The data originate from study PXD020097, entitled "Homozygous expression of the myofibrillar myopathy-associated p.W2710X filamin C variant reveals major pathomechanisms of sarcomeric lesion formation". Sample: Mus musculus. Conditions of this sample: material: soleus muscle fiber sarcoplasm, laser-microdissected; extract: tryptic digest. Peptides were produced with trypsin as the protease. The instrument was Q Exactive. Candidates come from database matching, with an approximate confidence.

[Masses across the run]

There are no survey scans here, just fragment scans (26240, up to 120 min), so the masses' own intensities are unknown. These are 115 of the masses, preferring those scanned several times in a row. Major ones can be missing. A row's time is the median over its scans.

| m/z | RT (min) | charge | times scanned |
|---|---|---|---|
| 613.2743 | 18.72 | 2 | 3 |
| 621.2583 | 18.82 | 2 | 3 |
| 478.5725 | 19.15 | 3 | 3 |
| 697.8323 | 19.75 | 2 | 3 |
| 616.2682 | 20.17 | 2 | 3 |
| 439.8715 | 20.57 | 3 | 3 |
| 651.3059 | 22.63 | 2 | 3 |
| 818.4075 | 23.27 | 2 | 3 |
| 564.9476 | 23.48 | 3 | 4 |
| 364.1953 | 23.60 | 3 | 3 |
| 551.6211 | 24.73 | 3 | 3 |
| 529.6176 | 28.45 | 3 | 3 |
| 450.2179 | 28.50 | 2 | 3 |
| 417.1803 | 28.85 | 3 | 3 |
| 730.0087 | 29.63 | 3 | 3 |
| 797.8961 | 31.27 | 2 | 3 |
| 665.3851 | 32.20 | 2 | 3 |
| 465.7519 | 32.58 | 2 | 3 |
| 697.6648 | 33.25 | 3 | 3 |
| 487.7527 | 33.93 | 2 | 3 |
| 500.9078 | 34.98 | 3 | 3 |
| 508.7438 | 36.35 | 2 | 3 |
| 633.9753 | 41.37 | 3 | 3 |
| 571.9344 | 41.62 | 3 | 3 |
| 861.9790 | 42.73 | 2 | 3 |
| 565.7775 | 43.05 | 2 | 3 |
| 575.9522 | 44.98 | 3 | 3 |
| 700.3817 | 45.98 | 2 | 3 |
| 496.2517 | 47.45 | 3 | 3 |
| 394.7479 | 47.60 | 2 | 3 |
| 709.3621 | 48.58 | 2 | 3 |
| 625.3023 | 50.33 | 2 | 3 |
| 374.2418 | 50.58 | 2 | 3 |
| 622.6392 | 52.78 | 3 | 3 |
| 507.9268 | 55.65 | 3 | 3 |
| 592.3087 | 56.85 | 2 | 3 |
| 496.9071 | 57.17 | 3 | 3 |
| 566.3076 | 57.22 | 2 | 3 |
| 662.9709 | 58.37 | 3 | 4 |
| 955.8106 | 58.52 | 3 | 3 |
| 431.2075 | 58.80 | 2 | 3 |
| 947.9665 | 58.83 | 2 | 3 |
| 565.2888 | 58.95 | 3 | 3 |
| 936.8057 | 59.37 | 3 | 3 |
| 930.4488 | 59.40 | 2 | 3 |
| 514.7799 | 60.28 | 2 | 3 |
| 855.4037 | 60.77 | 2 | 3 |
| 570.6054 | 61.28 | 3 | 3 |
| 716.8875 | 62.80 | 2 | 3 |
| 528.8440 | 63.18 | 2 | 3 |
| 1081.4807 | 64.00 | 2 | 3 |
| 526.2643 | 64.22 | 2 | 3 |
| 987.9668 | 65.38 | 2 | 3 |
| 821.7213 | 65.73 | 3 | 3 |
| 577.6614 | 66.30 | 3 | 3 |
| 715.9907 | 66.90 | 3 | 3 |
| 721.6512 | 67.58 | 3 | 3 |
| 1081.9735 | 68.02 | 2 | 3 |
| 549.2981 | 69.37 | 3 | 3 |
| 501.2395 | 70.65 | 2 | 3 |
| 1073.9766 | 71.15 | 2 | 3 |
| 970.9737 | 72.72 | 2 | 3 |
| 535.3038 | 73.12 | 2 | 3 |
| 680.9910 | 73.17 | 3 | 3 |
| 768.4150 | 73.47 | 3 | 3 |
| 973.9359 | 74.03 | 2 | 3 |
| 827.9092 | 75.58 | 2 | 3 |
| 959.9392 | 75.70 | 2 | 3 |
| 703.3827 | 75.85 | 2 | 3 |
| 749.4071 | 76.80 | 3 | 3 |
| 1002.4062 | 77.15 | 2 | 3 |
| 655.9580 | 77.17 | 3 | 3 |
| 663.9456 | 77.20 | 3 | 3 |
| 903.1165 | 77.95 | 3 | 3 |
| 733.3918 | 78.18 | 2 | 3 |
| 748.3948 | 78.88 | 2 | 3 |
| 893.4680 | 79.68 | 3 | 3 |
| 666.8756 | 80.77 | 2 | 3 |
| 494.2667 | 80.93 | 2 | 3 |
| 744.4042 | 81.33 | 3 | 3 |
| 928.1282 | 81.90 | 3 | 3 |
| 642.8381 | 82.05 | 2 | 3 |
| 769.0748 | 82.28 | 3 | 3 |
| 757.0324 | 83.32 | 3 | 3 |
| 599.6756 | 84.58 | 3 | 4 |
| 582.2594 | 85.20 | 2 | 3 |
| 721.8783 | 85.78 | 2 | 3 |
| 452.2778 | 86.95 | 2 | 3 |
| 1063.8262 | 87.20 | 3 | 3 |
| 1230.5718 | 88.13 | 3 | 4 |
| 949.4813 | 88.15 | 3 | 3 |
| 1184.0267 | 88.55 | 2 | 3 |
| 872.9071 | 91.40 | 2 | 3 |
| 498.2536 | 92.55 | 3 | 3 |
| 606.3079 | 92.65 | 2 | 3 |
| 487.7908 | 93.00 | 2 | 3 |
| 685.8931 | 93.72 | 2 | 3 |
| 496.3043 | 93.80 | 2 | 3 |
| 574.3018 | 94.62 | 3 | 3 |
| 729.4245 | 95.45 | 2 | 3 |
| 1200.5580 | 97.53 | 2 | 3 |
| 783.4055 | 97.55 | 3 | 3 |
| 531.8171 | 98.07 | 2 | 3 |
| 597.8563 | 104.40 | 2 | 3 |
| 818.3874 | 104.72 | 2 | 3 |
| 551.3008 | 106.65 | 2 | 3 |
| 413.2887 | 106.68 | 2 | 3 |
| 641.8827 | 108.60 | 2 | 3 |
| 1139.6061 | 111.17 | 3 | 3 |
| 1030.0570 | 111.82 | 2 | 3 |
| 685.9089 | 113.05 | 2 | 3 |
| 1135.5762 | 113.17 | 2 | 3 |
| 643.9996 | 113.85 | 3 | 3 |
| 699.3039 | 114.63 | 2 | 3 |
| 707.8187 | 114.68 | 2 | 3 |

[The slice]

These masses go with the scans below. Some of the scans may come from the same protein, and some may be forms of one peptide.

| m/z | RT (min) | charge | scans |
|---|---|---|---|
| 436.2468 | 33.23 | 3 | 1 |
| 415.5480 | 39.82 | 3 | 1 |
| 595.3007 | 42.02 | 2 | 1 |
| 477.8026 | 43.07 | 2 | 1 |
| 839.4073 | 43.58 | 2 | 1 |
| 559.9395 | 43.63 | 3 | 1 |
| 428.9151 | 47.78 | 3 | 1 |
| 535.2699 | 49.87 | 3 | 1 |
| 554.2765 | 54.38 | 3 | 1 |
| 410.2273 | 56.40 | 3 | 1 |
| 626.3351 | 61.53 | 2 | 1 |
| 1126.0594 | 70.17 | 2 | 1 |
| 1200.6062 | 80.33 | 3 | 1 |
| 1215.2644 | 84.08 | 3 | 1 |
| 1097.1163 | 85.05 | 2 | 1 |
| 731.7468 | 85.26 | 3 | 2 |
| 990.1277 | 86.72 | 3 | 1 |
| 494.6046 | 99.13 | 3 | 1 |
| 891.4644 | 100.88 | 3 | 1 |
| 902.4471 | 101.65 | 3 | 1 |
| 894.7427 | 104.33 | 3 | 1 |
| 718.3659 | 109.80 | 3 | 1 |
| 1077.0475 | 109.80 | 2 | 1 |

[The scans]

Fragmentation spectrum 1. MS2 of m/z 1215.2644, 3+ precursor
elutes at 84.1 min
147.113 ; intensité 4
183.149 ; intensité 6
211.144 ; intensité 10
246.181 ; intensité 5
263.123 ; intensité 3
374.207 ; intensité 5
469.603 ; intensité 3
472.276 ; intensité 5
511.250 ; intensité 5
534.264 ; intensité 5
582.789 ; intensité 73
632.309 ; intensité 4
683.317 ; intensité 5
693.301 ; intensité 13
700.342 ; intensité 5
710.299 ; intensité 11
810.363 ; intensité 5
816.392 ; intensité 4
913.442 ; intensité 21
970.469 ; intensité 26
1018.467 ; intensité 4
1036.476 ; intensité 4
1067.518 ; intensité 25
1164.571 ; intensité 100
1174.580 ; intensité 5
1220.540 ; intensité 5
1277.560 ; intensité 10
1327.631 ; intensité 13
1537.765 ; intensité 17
Peak labels: y1 +K at 147.113, y2 +V at 246.181, y4 +PE at 472.276, y5 +C[+57.0215] at 632.309, y7 +PS at 816.392, y8 +P at 913.442, y9 +G at 970.469, y10 +P at 1067.518, y10^2 at 534.264, y11 +P at 1164.571, y11^2 at 582.789, y12 +Y at 1327.631, y14 +PI at 1537.765, b8 at 700.342, b8-NH3 at 683.317, int PI-CO at 183.149, int PI at 211.144, int PIY at 374.207, int PAVAGD at 511.250
Matches:
1. AMAINAAGIGP[+15.9949]PSEPSDPAVAGDPIYPPGPPSC[+57.0215]PEVK at M+1, 0.20
2. AMAINAAGIGPP[+15.9949]SEPSDPAVAGDPIYPPGPPSC[+57.0215]PEVK at M+1, 0.20
3. AMAINAAGIGPPSEP[+15.9949]SDPAVAGDPIYPPGPPSC[+57.0215]PEVK at M+1, 0.20
4. AMAINAAGIGPPSEPSDP[+15.9949]AVAGDPIYPPGPPSC[+57.0215]PEVK at M+1, 0.20
Positional isomers that this scan does not fully resolve.
From: Titin (Ttn, A2ASS6)

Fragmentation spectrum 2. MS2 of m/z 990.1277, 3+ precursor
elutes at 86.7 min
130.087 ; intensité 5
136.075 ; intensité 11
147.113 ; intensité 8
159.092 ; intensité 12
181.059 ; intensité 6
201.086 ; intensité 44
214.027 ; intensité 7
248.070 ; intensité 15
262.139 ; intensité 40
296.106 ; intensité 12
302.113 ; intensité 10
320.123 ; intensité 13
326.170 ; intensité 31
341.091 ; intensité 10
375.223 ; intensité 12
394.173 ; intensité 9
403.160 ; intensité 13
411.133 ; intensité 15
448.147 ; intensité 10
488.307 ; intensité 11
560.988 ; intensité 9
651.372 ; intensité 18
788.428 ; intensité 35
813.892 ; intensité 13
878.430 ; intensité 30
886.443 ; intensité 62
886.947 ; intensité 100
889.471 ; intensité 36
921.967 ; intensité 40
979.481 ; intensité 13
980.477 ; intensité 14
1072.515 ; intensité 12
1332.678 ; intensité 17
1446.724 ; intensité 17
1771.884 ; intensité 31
Peak labels: y1 +K at 147.113, y2 +D at 262.139, y3 +I at 375.223, y4 +I at 488.307, y5 +Y at 651.372, y6 +H at 788.428, y7 +T at 889.471, y12 at 1332.678, y13 +N at 1446.724, y16 +PLD at 1771.884, y16^2 at 886.443, y17^2 +A at 921.967, y18^2 +D at 979.481, y19^2 +W at 1072.515, b2 +AE at 201.086, b4 +SC[+57.0215] at 448.147, y1-NH3 at 130.087, int SC[+57.0215] at 248.070, int WD at 302.113, int PLD at 326.170, int TWD at 403.160, int SC[+57.0215]Y at 411.133, Y immonium at 136.075, W immonium at 159.092, y16^2 isotope at 886.947
Matches:
1. AESC[+57.0215]YLTWDAPLDNGGSEITHYIIDK, 0.99
From: Titin (Ttn, A2ASS6)

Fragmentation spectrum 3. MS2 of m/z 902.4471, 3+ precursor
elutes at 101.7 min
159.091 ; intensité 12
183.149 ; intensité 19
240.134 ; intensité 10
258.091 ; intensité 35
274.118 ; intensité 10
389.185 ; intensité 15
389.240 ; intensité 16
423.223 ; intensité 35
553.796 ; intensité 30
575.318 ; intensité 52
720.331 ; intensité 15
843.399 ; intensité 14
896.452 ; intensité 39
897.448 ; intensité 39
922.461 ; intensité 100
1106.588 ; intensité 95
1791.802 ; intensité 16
Peak labels: y3 +LEK at 389.240, y4 +W at 575.318, y7 +TGY at 896.452, y9 +PI at 1106.588, y9^2 at 553.796, y17^2 at 922.461, b4 at 389.185, b3-H2O at 258.091, int SW at 274.118, int PPLD at 423.223, W immonium at 159.091, y7 isotope at 897.448
Matches:
1. GSMLVSWTPPLDNGGSPITGYWLEK, 0.90
From: Titin (Ttn, A2ASS6)

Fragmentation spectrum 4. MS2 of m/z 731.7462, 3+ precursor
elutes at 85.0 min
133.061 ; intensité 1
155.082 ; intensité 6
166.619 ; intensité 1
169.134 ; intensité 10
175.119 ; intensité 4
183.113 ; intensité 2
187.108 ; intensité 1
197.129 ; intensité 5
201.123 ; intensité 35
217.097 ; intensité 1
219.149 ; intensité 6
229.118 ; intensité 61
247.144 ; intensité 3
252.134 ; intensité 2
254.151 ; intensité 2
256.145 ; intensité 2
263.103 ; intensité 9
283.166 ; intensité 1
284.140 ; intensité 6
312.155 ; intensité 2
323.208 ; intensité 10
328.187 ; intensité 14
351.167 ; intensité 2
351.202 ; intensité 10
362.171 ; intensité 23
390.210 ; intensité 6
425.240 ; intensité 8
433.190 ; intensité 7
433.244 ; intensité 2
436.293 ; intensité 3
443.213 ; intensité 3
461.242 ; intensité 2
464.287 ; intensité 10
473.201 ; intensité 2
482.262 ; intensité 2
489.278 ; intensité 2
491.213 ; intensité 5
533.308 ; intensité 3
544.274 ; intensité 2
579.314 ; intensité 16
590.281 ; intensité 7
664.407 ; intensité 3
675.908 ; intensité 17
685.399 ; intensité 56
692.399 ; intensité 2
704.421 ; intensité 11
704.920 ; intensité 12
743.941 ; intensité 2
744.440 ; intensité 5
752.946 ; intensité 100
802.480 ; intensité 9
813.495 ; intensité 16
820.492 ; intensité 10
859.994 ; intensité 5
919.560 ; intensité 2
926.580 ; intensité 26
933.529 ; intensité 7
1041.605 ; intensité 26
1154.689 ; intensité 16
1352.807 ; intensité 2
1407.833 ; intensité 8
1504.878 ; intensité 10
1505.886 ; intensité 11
Peak labels: y1 +R at 175.119, y3 +TN at 390.210, y4 +V at 489.278, y6 +PV at 685.399, y7 +K at 813.495, y8 +L at 926.580, y9 +D at 1041.605, y10 +L at 1154.689, y12^2 +PV at 675.908, y13 +G at 1407.833, y13^2 at 704.421, y14 +P at 1504.878, y14^2 at 752.946, y15^2 +V at 802.480, y16^2 +D at 859.994, y17^2 +F at 933.529, b2 +VE at 229.118, b3 +V at 328.187, b5 +FD at 590.281, y14-H2O^2 at 743.941, a2 at 201.123, int PG at 155.082, int VP-CO at 169.134, int VP at 197.129, int VF-CO at 219.149, int VF at 247.144, int PGP at 252.134, int VPG at 254.151, int FD at 263.103, int DVP at 312.155, int VPGP at 351.202, int VFD at 362.171, int PVLD at 425.240, int VFDV at 461.242, int PGPVL at 464.287, int EVFD at 491.213, int PGPVLD at 579.314, y13^2 isotope at 704.920, y14 isotope at 1505.886
Matches:
1. VEVFDVPGPVLDLKPVVTNR, 0.99
From: Titin (Ttn, A2ASS6)

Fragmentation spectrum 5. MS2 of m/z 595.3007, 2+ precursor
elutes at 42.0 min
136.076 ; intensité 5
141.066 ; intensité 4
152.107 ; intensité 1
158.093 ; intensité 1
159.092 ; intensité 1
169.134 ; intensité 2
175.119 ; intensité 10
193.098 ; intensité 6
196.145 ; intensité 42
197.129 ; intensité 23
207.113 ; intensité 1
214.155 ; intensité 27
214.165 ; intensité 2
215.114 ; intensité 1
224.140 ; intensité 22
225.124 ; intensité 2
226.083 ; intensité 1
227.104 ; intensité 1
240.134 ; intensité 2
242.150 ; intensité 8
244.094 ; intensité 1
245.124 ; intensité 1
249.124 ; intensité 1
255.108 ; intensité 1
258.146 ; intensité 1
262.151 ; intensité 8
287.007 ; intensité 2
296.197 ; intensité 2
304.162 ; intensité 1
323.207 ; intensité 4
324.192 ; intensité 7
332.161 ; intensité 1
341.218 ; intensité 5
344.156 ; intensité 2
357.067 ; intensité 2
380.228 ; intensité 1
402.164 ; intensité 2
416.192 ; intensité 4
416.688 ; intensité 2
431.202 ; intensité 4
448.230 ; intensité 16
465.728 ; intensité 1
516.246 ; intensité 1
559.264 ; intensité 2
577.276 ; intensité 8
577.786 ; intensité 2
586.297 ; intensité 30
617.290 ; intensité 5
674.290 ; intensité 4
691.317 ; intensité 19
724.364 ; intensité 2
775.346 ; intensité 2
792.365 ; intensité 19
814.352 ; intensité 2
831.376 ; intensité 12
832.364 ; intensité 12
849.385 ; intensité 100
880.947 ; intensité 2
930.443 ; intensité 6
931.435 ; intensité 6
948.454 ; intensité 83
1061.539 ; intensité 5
Peak labels: y1 +R at 175.119, y2 +S at 262.151, y3 +W at 448.230, y4 +E at 577.276, y5 +N at 691.317, y6 +T at 792.365, y7 +G at 849.385, y8 +V at 948.454, y9 +L at 1061.539, b2 +QL at 242.150, b3 +V at 341.218, y1-NH3 at 158.093, y2-NH3 at 245.124, y3-NH3 at 431.202, y4-H2O at 559.264, y5-NH3 at 674.290, y7-H2O at 831.376, y7-NH3 at 832.364, y7-H2O^2 at 416.192, y7-NH3^2 at 416.688, y8-H2O at 930.443, y8-NH3 at 931.435, y8-H2O^2 at 465.728, b2-H2O at 224.140, b2-NH3 at 225.124, b3-H2O at 323.207, b3-NH3 at 324.192, b4-H2O at 380.228, b7-H2O at 724.364, a2 at 214.155, p-H2O^2 at 586.297, int NE-H2O at 226.083, int VGT-H2O at 240.134, int NE at 244.094, int VGT at 258.146, int GTNE at 402.164, W immonium at 159.092
Matches:
1. QLVGTNEWSR, 0.99
From: Titin (Ttn, A2ASS6)

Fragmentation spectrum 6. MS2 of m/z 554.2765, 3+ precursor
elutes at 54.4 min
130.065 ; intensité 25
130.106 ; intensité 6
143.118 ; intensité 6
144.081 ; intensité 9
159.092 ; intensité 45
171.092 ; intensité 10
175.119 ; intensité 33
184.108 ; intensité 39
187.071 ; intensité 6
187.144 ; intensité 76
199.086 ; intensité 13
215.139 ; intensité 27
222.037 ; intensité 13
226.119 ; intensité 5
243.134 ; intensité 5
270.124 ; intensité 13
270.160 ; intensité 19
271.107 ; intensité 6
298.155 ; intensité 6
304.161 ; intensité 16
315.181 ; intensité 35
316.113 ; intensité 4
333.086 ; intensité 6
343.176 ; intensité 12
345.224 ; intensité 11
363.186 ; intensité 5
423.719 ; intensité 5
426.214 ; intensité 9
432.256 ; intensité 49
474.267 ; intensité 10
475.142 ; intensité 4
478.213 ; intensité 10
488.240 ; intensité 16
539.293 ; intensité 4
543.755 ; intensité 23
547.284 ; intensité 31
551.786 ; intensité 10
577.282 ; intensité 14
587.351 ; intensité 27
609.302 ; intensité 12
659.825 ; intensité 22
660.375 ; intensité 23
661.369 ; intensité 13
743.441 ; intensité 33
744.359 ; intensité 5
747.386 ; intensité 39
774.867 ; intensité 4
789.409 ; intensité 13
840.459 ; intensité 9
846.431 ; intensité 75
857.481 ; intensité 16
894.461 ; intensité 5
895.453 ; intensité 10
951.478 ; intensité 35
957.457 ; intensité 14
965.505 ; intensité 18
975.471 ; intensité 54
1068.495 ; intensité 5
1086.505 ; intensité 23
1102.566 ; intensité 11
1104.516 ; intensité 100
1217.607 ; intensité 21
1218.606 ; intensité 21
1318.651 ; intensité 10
Peak labels: y1 +R at 175.119, y2 +E at 304.161, y3 +K at 432.256, y4 +D at 547.284, y6 +EL at 789.409, y7 +G at 846.431, y7^2 at 423.719, y8 +E at 975.471, y8^2 at 488.240, y9 +E at 1104.516, y10 +I at 1217.607, y10^2 at 609.302, y11 +T at 1318.651, y11^2 at 659.825, b2 +[+57.0215]-VW at 343.176, y8-H2O at 957.457, y9-H2O at 1086.505, y9-H2O^2 at 543.755, y12-NH3^2 at 744.359, b3-H2O at 426.214, b4-H2O at 539.293, a2 at 315.181, int EG at 187.071, int TI-CO at 187.144, int TI at 215.139, int IE at 243.134, int EEG at 316.113, W immonium at 159.092, y10 isotope at 1218.606
Matches:
1. [+57.0215]-VWTIEEGELDKER, 0.70
From: Titin (Ttn, A2ASS6), if the peptide is right

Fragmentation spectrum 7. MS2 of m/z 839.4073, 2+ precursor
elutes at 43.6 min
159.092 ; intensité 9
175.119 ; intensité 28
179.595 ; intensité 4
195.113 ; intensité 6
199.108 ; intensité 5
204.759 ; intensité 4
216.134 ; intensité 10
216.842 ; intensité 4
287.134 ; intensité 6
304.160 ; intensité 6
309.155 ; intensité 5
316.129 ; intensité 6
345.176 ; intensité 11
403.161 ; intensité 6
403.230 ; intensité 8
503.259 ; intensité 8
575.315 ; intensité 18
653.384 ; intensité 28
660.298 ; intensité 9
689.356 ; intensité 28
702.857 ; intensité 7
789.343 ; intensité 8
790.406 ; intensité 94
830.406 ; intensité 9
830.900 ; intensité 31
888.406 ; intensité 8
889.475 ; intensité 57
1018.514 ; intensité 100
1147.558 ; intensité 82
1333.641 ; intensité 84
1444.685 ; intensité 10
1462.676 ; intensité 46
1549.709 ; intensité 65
Peak labels: y1 +R at 175.119, y2 +E at 304.160, y3 +V at 403.230, y5 +TA at 575.315, y6 +N at 689.356, y7 +T at 790.406, y8 +V at 889.475, y9 +E at 1018.514, y10 +E at 1147.558, y11 +W at 1333.641, y12 +E at 1462.676, y13 +S at 1549.709, b2 +KS at 216.134, b3 +E at 345.176, b5 +WE at 660.298, b6 +E at 789.343, b7 +V at 888.406, y2-NH3 at 287.134, b2-NH3 at 199.108, p-H2O^2 at 830.406, p-NH3^2 at 830.900, int EW at 316.129, int SEW at 403.161, W immonium at 159.092
Matches:
1. KSEWEEVTNTAVER, 0.99
From: Titin (Ttn, A2ASS6)

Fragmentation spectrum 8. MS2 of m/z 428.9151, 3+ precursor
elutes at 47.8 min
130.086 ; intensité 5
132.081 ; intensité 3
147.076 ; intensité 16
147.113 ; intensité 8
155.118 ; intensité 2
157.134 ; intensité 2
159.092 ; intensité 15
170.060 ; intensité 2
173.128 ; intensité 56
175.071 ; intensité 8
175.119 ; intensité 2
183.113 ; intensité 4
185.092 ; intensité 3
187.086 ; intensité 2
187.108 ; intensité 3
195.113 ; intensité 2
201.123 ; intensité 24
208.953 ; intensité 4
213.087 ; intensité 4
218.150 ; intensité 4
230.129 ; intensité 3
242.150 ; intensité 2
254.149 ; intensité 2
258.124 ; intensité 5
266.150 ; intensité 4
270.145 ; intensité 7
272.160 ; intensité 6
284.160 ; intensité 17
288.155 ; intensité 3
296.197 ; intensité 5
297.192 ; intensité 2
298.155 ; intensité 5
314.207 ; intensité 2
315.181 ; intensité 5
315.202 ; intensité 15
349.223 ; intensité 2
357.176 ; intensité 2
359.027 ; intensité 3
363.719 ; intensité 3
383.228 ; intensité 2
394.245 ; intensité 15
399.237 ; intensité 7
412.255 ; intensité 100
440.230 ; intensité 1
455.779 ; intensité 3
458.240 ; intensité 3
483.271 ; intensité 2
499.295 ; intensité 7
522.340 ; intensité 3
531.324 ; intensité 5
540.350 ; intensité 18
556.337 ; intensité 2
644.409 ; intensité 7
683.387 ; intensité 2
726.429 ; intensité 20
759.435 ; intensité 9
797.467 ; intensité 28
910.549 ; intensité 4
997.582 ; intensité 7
Peak labels: y1 +K at 147.113, y2 +A at 218.150, y3 +P at 315.202, y4 +P at 412.255, y5 +K at 540.350, y6 +W at 726.429, y6^2 at 363.719, y7 +A at 797.467, y7^2 at 399.237, y8 +L at 910.549, y8^2 at 455.779, y9 +S at 997.582, y9^2 at 499.295, b2 +SS at 175.071, b3 +I at 288.155, y1-NH3 at 130.086, y2-NH3 at 201.123, y3-H2O at 297.192, y4-H2O at 394.245, b3-H2O at 270.145, b4-H2O at 357.176, a2 at 147.076, int PP at 195.113, int AW-CO at 230.129, int SLA-H2O at 254.149, int AW at 258.124, int PPA at 266.150, int SLA at 272.160, int ISL-H2O at 296.197, int ISL at 314.207, int WK at 315.181, int SLAW at 458.240, int AWKP at 483.271, W immonium at 159.092
Matches:
1. SSISLAWKPPAK, 0.99
From: Titin (Ttn, A2ASS6)

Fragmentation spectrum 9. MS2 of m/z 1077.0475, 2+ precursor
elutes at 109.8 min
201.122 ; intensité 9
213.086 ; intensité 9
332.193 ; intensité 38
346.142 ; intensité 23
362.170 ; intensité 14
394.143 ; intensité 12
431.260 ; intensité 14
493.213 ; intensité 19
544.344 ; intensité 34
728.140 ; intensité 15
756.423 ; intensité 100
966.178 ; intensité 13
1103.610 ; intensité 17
Peak labels: y3 +QGK at 332.193, y4 +V at 431.260, y5 +L at 544.344, y7 +PD at 756.423, y10 +FTV at 1103.610, b3 +VMD at 346.142, b4 +F at 493.213, int VT at 201.122, int PD at 213.086, int DFV at 362.170, int MDF at 394.143
Matches:
1. VMDFVTDLEFTVPDLVQGK, 0.90
From: Titin (Ttn, A2ASS6)

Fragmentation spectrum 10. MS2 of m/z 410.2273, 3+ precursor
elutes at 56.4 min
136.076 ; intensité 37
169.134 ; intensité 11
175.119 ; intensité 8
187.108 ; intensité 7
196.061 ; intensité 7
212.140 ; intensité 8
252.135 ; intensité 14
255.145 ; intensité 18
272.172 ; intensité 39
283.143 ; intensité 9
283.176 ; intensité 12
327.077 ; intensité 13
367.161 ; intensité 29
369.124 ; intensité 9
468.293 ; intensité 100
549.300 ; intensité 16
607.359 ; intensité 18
Peak labels: y1 +R at 175.119, y2 +P at 272.172, y4 +PV at 468.293, y5^2 +P at 283.176, y2-NH3 at 255.145, int PPG at 252.135, int PISPPG at 549.300
Matches:
1. DPISPPGPPVPR, 0.90
From: Titin (Ttn, A2ASS6)

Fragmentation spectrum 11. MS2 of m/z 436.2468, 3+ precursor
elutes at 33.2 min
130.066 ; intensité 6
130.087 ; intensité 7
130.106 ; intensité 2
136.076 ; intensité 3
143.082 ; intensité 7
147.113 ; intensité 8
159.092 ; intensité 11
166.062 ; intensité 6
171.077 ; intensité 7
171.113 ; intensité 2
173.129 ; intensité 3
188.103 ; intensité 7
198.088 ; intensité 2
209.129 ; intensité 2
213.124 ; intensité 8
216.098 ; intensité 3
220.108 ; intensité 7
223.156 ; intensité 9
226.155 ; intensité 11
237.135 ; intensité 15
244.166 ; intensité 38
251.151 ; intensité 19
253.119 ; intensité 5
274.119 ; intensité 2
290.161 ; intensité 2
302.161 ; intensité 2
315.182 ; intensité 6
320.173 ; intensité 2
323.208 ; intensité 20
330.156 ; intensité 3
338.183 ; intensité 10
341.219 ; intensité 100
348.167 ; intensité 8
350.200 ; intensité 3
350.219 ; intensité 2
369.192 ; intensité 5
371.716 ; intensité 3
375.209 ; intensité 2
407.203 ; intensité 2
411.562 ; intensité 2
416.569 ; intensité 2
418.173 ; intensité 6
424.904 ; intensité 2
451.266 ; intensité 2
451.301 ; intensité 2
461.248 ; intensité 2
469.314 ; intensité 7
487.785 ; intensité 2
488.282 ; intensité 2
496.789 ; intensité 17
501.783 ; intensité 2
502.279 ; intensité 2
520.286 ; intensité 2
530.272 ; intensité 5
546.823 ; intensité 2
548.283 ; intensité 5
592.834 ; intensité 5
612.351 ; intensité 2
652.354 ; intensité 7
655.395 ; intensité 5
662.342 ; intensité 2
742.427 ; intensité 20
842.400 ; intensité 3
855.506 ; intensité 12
Peak labels: y1 +K at 147.113, y2 +P at 244.166, y3 +P at 341.219, y3^2 at 171.113, y4 +K at 469.314, y5 +W at 655.395, y6 +S at 742.427, y6^2 at 371.716, y7 +L at 855.506, y8^2 +H at 496.789, b2 +NT at 216.098, y1-NH3 at 130.087, y2-H2O at 226.155, y3-H2O at 323.208, y4-H2O at 451.301, y8-H2O^2 at 487.785, b2-H2O at 198.088, b5-NH3 at 548.283, a2 at 188.103, int HL-CO at 223.156, int VH at 237.135, int HL at 251.151, int SW at 274.119, int WK at 315.182, int TVH-H2O at 320.173, int TVH at 338.183, int VHL at 350.219, int TVHL at 451.266, W immonium at 159.092, y8-H2O^2 isotope at 488.282
Matches:
1. NTVHLSWKPPK, 0.99
From: Titin (Ttn, A2ASS6)

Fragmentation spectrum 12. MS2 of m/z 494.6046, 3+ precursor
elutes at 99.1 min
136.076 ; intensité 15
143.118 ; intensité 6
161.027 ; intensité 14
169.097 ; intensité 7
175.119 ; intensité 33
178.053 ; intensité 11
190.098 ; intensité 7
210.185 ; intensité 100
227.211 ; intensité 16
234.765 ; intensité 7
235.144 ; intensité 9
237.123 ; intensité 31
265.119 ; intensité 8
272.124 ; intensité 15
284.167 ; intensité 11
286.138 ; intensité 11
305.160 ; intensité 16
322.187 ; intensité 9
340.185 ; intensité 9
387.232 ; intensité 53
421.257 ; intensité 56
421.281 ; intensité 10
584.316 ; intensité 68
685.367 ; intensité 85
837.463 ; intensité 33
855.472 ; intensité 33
Peak labels: y1 +R at 175.119, y2 +F at 322.187, y3 +V at 421.257, y4 +Y at 584.316, y5 +T at 685.367, y7 +GL at 855.472, b3 +VDG at 272.124, y2-NH3 at 305.160, y7-H2O at 837.463, int TY-CO at 237.123, int TY at 265.119, int DGL at 286.138, Y immonium at 136.076
Matches:
1. VDGLLEGLTYVFR, 0.99
From: Titin (Ttn, A2ASS6)

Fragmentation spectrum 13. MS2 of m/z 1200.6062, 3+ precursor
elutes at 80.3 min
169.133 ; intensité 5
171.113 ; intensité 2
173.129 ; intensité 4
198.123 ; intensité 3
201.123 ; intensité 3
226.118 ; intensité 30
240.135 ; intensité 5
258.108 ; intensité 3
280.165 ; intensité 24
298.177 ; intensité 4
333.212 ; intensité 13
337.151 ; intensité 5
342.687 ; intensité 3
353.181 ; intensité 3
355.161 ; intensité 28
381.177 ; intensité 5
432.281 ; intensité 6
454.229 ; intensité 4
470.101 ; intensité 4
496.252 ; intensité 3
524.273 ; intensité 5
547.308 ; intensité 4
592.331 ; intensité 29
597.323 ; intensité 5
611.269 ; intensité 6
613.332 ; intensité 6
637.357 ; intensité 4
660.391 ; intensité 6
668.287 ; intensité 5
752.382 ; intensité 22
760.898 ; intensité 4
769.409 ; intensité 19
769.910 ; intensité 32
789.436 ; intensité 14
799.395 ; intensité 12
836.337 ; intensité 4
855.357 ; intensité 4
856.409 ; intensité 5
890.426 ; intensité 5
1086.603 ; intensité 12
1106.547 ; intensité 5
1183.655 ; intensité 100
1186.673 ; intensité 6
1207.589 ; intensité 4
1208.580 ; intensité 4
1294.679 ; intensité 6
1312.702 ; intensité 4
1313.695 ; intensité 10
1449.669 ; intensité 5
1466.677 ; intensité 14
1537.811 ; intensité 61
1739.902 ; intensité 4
Peak labels: y3 +SVK at 333.212, y4 +V at 432.281, y5 +D at 547.308, y6 +L at 660.391, y7 +E at 789.436, y10 +PTV at 1086.603, y11 +P at 1183.655, y11^2 at 592.331, y12 +E at 1312.702, y14 +PQ at 1537.811, y14^2 at 769.409, b7 at 613.332, b9 +GE at 799.395, b10 +G at 856.409, b16 at 1466.677, y12-H2O at 1294.679, y14-NH3^2 at 760.898, b3-H2O at 240.135, b5-NH3 at 454.229, int AV at 171.113, int VT-CO at 173.129, int PQ-CO at 198.123, int VT at 201.123, int PQ at 226.118, int QE at 258.108, int PVT-H2O at 280.165, int PVT at 298.177, int EPQ-H2O at 337.151, int EPQ at 355.161, int EGPP at 381.177, int PPTVE at 524.273, int PVTVAE at 597.323, int PPGETE at 611.269, int PPTVEL at 637.357, y14^2 isotope at 769.910
Matches:
1. VSAVNAAGEGPPGETEPVTVAEPQEPPTVELDVSVK, 0.90
From: Titin (Ttn, A2ASS6)

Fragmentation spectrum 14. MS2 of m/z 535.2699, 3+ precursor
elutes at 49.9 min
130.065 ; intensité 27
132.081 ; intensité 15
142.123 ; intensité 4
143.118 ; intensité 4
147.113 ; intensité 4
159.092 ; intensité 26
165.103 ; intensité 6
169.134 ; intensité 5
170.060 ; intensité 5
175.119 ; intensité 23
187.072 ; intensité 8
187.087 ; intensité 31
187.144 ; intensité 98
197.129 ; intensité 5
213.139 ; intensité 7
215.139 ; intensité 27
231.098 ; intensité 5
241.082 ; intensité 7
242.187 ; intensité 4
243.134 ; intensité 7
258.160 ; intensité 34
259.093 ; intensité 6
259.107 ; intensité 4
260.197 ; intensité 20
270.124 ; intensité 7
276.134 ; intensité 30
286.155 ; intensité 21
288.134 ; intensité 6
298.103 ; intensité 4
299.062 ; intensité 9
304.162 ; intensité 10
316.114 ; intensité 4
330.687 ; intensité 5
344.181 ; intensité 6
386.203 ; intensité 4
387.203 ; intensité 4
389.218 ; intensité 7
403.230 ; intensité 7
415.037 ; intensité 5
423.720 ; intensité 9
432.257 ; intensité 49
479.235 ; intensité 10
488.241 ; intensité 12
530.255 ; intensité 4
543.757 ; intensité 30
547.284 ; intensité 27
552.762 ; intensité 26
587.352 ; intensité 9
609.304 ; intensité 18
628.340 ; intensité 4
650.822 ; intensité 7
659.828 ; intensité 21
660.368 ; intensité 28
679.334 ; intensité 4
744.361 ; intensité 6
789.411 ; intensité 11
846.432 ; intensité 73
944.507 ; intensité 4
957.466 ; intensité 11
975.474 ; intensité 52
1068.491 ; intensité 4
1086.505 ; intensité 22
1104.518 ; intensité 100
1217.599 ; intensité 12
Peak labels: y1 +R at 175.119, y2 +E at 304.162, y3 +K at 432.257, y4 +D at 547.284, y5 +L at 660.368, y5^2 at 330.687, y6 +E at 789.411, y7 +G at 846.432, y7^2 at 423.720, y8 +E at 975.474, y8^2 at 488.241, y9 +E at 1104.518, y9^2 at 552.762, y10 +I at 1217.599, y10^2 at 609.304, y11^2 +T at 659.828, b2 +VW at 286.155, b3 +T at 387.203, b11^2 at 650.822, y4-NH3 at 530.255, y6-H2O^2 at 386.203, y8-H2O at 957.466, y8-H2O^2 at 479.235, y9-H2O at 1086.505, y9-H2O^2 at 543.757, y12-NH3^2 at 744.361, a2 at 258.160, int EG at 187.072, int TI-CO at 187.144, int TI-H2O at 197.129, int TI at 215.139, int EE-CO at 231.098, int EE-H2O at 241.082, int IE at 243.134, int EE at 259.093, int WT-H2O at 270.124, int WT at 288.134, int EEG-H2O at 298.103, int EEG at 316.114, int TIE at 344.181, W immonium at 159.092
Matches:
1. VWTIEEGELDKER, 0.99
From: Titin (Ttn, A2ASS6)

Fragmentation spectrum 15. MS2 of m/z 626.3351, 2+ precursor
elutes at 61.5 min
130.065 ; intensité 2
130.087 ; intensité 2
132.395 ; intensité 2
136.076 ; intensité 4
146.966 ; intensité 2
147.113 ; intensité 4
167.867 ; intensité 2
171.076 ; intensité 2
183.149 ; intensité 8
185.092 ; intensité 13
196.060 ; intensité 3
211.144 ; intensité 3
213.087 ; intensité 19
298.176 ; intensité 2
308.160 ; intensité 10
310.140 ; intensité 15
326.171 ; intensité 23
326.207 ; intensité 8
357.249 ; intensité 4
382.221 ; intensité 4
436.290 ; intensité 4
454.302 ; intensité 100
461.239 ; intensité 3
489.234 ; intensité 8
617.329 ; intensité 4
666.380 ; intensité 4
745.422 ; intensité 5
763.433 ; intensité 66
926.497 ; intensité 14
Peak labels: y1 +K at 147.113, y3 +PI at 357.249, y4 +P at 454.302, y6 +PD at 666.380, y7 +P at 763.433, y7^2 at 382.221, y8 +Y at 926.497, b2 +DP at 213.087, b3 +I at 326.171, b4 +Y at 489.234, y1-NH3 at 130.087, y4-H2O at 436.290, y7-H2O at 745.422, b3-H2O at 308.160, a2 at 185.092, a3 at 298.176, a4 at 461.239, p-H2O^2 at 617.329, int PI-CO at 183.149, int PI at 211.144, int PPD at 310.140, Y immonium at 136.076
Matches:
1. DPIYPPDPPIK, 0.99
From: Titin (Ttn, A2ASS6)

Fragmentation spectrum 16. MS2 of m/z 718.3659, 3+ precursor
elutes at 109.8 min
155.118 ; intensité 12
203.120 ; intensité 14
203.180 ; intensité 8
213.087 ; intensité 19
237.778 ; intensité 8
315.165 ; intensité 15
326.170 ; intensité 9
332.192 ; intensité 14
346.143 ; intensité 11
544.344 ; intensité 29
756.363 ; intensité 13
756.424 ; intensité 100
Same neutral mass as scan 9, at another charge and at about the same time. The peaks in common include that scan's b3, y3, y5 and y7.
Peak labels: y3 +QGK at 332.192, y5 +LV at 544.344, y7 +PD at 756.424, b3 +VMD at 346.143, y3-NH3 at 315.165, a2 at 203.120, int PD at 213.087, int PDL at 326.170
Matches:
1. VMDFVTDLEFTVPDLVQGK, 0.60
From: Titin (Ttn, A2ASS6), if the peptide is right

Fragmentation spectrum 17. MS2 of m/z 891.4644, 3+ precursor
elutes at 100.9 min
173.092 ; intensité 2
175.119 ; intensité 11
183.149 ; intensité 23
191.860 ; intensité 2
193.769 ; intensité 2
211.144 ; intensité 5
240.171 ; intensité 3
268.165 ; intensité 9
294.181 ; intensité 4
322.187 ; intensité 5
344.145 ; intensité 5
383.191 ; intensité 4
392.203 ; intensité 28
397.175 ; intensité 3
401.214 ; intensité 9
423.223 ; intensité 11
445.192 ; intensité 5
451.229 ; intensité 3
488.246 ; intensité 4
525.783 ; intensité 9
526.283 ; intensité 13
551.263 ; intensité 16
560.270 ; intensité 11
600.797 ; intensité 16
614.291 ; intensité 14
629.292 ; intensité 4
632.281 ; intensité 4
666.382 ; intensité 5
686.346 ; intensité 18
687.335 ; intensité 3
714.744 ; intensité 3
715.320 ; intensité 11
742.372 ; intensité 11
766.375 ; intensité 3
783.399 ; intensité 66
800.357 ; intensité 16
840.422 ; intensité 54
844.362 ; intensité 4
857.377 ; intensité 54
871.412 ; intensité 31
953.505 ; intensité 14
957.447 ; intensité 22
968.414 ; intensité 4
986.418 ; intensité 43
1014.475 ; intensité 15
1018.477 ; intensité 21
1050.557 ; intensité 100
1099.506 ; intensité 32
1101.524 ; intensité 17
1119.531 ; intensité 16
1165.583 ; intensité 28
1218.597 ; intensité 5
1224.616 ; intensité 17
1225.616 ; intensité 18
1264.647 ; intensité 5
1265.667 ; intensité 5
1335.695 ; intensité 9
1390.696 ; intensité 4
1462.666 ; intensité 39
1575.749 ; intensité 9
Peak labels: y1 +R at 175.119, y3 +PE at 401.214, y4 +S at 488.246, y6 +PT at 686.346, y7 +P at 783.399, y7^2 at 392.203, y8 +G at 840.422, y9 +L at 953.505, y10 +P at 1050.557, y10^2 at 525.783, y11 +D at 1165.583, y12 +V at 1264.647, y13 +A at 1335.695, b7 at 715.320, b8 +E at 844.362, b9 +I at 957.447, b10 +G at 1014.475, b12 +PI at 1224.616, y7-NH3 at 766.375, int PI-CO at 183.149, int PI at 211.144, int IGP at 268.165, int PPV at 294.181, int AVDP at 383.191, int PPVE at 423.223, b12 isotope at 1225.616
Matches:
1. FGC[+57.0215]GPPVEIGPILAVDPLGPPTSPER, 0.99
From: Titin (Ttn, A2ASS6)
Further peaks fit a co-eluting peptide: RDVEELEFTVEDLIEGGEYEFR, 3+, precursor 892.09. Ions: y2 at 322.187, y3 at 451.229, y4 at 614.291, b5 at 629.292, b6 at 742.372, y6 at 800.357, y7 at 857.377, b7 at 871.412, y8 at 986.418, b8 at 1018.477, y9 at 1099.506, b9 at 1119.531, b10 at 1218.597, b12 at 1462.666, b13 at 1575.749

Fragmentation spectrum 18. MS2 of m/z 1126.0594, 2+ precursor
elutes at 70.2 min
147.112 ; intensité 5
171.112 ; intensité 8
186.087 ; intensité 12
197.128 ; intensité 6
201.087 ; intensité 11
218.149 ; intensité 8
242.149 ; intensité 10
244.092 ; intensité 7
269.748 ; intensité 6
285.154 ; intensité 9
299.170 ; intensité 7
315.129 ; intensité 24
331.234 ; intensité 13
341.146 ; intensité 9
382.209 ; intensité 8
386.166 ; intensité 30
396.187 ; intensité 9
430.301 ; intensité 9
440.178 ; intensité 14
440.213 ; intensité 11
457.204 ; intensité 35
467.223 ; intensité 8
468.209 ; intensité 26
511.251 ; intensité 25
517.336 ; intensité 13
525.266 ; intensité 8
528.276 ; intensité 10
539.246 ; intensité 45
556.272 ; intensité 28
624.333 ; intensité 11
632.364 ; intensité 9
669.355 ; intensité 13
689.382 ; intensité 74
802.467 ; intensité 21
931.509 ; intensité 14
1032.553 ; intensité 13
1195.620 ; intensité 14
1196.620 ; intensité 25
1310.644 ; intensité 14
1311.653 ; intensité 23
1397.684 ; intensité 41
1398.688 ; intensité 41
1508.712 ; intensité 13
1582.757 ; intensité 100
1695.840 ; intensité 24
Peak labels: y1 +K at 147.112, y2 +A at 218.149, y3 +L at 331.234, y4 +V at 430.301, y5 +S at 517.336, y6 +D at 632.364, y7 +G at 689.382, y8 +I at 802.467, y9 +E at 931.509, y10 +T at 1032.553, y11 +Y at 1195.620, y12 +D at 1310.644, y13 +S at 1397.684, y15 +GQ at 1582.757, y16 +I at 1695.840, b2 +VA at 171.112, b3 +A at 242.149, b6 +ENA at 556.272, b7 +I at 669.355, y14-NH3 at 1508.712, b5-H2O at 467.223, b5-NH3 at 468.209, b6-NH3 at 539.246, a6 at 528.276, int NA at 186.087, int AE at 201.087, int EN at 244.092, int NAI at 299.170, int AEN at 315.129, int AAEN at 386.166, y13 isotope at 1398.688
Matches:
1. VAAENAIGQSDYTEIGDSVLAK, 0.99
From: Titin (Ttn, A2ASS6)

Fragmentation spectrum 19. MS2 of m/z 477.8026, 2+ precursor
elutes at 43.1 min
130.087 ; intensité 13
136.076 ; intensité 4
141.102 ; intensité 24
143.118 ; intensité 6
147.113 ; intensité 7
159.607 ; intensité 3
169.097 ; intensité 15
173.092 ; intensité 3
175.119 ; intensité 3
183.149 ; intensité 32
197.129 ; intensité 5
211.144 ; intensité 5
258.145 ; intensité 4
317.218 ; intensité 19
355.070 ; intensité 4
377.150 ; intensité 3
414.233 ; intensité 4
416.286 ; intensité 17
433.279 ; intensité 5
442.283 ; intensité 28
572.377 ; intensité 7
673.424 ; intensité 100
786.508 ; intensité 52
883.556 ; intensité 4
Peak labels: y1 +K at 147.113, y3 +GL at 317.218, y4 +V at 416.286, y5 +K[+27.9949] at 572.377, y6 +T at 673.424, y7 +I at 786.508, y8 +P at 883.556, y8^2 at 442.283, b2 +AP at 169.097, y1-NH3 at 130.087, y8-H2O^2 at 433.279, a2 at 141.102, int PI-CO at 183.149, int PI at 211.144, int TK[+27.9949] at 258.145, int TK[+27.9949]VG at 414.233
Matches:
1. APITK[+27.9949]VGLK, 0.90
From: Titin (Ttn, A2ASS6)

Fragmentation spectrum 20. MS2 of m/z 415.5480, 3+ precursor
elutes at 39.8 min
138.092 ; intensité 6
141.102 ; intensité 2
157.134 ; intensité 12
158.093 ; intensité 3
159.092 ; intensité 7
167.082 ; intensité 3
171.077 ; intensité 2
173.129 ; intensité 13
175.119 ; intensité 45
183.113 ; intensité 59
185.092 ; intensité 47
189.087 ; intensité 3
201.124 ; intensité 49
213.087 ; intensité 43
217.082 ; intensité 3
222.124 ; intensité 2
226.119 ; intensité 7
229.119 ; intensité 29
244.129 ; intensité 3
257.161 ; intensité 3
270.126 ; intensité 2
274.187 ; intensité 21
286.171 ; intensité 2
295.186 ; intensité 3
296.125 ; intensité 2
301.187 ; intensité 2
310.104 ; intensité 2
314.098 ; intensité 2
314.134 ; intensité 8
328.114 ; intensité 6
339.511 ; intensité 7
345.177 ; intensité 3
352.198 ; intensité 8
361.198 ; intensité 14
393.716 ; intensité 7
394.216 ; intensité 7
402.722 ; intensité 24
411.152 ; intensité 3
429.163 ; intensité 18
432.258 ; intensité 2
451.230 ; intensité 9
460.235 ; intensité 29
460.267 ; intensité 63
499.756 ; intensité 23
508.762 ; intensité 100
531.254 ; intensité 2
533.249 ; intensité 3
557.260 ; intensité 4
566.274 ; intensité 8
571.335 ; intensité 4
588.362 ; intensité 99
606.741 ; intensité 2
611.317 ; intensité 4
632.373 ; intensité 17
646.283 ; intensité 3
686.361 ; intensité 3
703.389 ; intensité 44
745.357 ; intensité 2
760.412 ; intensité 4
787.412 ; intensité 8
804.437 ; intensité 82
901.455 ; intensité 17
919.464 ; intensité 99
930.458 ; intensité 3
Peak labels: y1 +R at 175.119, y2 +V at 274.187, y3 +W at 460.267, y4 +K at 588.362, y5 +D at 703.389, y5^2 at 352.198, y6 +T at 804.437, y6^2 at 402.722, y7 +D at 919.464, y7^2 at 460.235, y8^2 +P at 508.762, y8^3 at 339.511, y9^2 +D at 566.274, b2 +LD at 229.119, y1-NH3 at 158.093, y2-NH3 at 257.161, y3-NH3^2 at 222.124, y4-NH3 at 571.335, y4-NH3^2 at 286.171, y5-NH3 at 686.361, y6-NH3 at 787.412, y6-H2O^2 at 393.716, y7-H2O at 901.455, y7-H2O^2 at 451.230, y8-H2O^2 at 499.756, a2 at 201.124, int DP-CO at 185.092, int DT-CO at 189.087, int DP at 213.087, int DT at 217.082, int DK at 244.129, int PDT-H2O at 296.125, int PDT at 314.134, int DPD at 328.114, int TDK at 345.177, int DPDT at 429.163, int TDKW at 531.254, int PDTDK at 557.260, W immonium at 159.092, y6-H2O^2 isotope at 394.216
Matches:
1. LDPDTDKWVR, 0.99
From: Titin (Ttn, A2ASS6)

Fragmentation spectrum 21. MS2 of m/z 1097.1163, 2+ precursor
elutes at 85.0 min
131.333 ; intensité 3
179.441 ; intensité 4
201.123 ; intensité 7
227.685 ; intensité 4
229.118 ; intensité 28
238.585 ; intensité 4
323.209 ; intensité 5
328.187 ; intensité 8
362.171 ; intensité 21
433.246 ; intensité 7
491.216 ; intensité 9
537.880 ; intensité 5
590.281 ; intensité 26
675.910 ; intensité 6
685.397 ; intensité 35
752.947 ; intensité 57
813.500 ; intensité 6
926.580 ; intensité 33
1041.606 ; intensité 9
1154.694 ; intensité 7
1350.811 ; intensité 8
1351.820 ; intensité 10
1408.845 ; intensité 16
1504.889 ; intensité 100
The same neutral mass as scan 4, at another charge and at about the same time. Shared peaks include that scan's y6, y7, y8, y9, y10, y12^2, y14 and y14^2.
Peak labels: y6 at 685.397, y7 +K at 813.500, y8 +L at 926.580, y9 +D at 1041.606, y10 +L at 1154.694, y12 +PV at 1350.811, y12^2 at 675.910, y14 +PG at 1504.889, y14^2 at 752.947, b2 +VE at 229.118, b3 +V at 328.187, b5 +FD at 590.281, a2 at 201.123, int VFD at 362.171, int EVFD at 491.216, y12 isotope at 1351.820
Matches:
1. VEVFDVPGPVLDLKPVVTNR, 0.99
From: Titin (Ttn, A2ASS6)

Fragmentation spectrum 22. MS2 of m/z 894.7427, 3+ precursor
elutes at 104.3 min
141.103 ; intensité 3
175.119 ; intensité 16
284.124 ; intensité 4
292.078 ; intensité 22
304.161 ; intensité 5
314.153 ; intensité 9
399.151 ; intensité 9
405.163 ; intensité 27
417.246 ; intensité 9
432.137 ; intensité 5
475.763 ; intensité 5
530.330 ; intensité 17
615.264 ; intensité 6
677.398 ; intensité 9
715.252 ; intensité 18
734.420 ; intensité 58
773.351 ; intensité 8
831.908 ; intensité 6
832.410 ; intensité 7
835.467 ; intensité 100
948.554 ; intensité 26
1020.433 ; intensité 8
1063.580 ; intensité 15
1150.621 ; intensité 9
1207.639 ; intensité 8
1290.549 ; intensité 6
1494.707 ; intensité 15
Peak labels: y1 +R at 175.119, y2 +E at 304.161, y3 +I at 417.246, y4 +I at 530.330, y5 +F at 677.398, y6 +G at 734.420, y7 +T at 835.467, y8 +I at 948.554, y9 +D at 1063.580, y10 +S at 1150.621, y11 +G at 1207.639, y14 +DDG at 1494.707, y16^2 +PA at 831.908, b2 +MC[+57.0215] at 292.078, b3 +L at 405.163, b8 at 1020.433, b5-NH3 at 615.264, int DPA at 284.124, int DPAD at 399.151, y16^2 isotope at 832.410
Matches:
1. MC[+57.0215]LLNWSDPADDGGSDITGFIIER, 0.99
From: Titin (Ttn, A2ASS6)

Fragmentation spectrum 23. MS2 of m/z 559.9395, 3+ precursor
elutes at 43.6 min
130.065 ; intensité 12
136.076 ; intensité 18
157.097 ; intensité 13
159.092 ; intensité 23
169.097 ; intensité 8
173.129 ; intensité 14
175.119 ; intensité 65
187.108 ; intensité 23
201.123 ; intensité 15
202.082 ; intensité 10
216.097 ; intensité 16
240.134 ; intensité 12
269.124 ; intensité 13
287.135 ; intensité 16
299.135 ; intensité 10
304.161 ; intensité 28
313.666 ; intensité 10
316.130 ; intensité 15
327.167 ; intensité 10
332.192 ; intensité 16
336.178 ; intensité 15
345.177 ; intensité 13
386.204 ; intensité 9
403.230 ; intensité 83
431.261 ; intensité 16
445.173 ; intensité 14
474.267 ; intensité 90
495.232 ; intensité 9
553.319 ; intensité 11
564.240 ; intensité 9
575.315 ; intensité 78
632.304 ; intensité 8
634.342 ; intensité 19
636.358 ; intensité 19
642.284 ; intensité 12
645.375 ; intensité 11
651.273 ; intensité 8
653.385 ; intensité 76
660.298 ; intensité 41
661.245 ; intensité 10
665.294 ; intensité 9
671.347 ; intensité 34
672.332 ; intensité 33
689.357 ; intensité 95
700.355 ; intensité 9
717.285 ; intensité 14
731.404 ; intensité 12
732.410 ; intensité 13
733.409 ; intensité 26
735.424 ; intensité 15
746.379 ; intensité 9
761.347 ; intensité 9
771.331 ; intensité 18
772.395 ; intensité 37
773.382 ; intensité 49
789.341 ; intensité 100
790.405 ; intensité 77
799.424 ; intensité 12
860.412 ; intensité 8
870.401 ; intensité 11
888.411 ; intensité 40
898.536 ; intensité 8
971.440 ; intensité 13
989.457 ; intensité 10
The same neutral mass as scan 7, in a different charge state and at about the same time. Shared peaks include scan 7's b6, b7, y1, y2, y3, y5, y6 and y7.
Peak labels: y1 +R at 175.119, y2 +E at 304.161, y3 +V at 403.230, y4 +A at 474.267, y5 +T at 575.315, y6 +N at 689.357, y7 +T at 790.405, b3 +KSE at 345.177, b5 +WE at 660.298, b6 +E at 789.341, b7 +V at 888.411, b8 +T at 989.457, b8^2 at 495.232, y2-NH3 at 287.135, y3-NH3 at 386.204, y6-H2O at 671.347, y6-NH3 at 672.332, y6-H2O^2 at 336.178, y7-H2O at 772.395, y7-NH3 at 773.382, b3-H2O at 327.167, b5-H2O at 642.284, b6-H2O at 771.331, b7-H2O at 870.401, b8-H2O at 971.440, a5 at 632.304, a6 at 761.347, a7 at 860.412, int VT-CO at 173.129, int VT at 201.123, int TN at 216.097, int EW at 316.130, int EWE at 445.173, W immonium at 159.092
Matches:
1. KSEWEEVTNTAVER, 0.99
From: Titin (Ttn, A2ASS6)

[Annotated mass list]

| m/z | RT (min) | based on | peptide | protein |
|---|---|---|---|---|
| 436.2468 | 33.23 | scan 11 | NTVHLSWKPPK | Ttn |
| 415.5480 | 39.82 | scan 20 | LDPDTDKWVR | Ttn |
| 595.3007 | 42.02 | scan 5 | QLVGTNEWSR | Ttn |
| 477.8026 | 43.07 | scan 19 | APITK[+27.9949]VGLK | Ttn |
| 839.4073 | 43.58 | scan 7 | KSEWEEVTNTAVER | Ttn |
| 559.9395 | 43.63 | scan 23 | KSEWEEVTNTAVER | Ttn |
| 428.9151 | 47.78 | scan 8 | SSISLAWKPPAK | Ttn |
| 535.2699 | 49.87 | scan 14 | VWTIEEGELDKER | Ttn |
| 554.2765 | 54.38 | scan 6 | [+57.0215]-VWTIEEGELDKER (uncertain) | Ttn, if the peptide is right |
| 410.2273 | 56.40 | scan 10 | DPISPPGPPVPR | Ttn |
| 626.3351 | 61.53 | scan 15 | DPIYPPDPPIK | Ttn |
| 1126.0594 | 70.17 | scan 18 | VAAENAIGQSDYTEIGDSVLAK | Ttn |
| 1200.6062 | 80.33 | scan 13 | VSAVNAAGEGPPGETEPVTVAEPQEPPTVELDVSVK | Ttn |
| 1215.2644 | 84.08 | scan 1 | AMAINAAGIGP[+15.9949]PSEPSDPAVAGDPIYPPGPPSC[+57.0215]PEVK at M+1 (site uncertain) | Ttn |
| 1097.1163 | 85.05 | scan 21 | VEVFDVPGPVLDLKPVVTNR | Ttn |
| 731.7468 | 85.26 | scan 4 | VEVFDVPGPVLDLKPVVTNR | Ttn |
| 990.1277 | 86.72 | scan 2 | AESC[+57.0215]YLTWDAPLDNGGSEITHYIIDK | Ttn |
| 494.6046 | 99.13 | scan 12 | VDGLLEGLTYVFR | Ttn |
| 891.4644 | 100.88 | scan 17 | FGC[+57.0215]GPPVEIGPILAVDPLGPPTSPER | Ttn |
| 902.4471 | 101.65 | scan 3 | GSMLVSWTPPLDNGGSPITGYWLEK | Ttn |
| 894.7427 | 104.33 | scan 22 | MC[+57.0215]LLNWSDPADDGGSDITGFIIER | Ttn |
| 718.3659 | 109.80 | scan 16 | VMDFVTDLEFTVPDLVQGK (uncertain) | Ttn, if the peptide is right |
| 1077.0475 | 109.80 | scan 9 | VMDFVTDLEFTVPDLVQGK | Ttn |

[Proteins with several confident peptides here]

- Scans 1, 2, 3, 4, 5, 7, 8, 9, 10, 11, 12, 13, 14, 15, 17, 18, 19, 20, 21, 22 and 23: 19 peptides of Titin (Ttn, A2ASS6). These scans cover residues 15326-15344, 15711-15720, 15946-15967, 16752-16764, 16787-16798, 16830-16839, 16865-16900, 16926-16938, 16980-16999, 17001-17024, 17064-17089, 17300-17325, 17332-17345, 17402-17426, 17440-17448, 17467-17503, 17508-17519, 17796-17806 and 17815-17825 of its 35213 residues. Scans 6 and 16 may belong here too.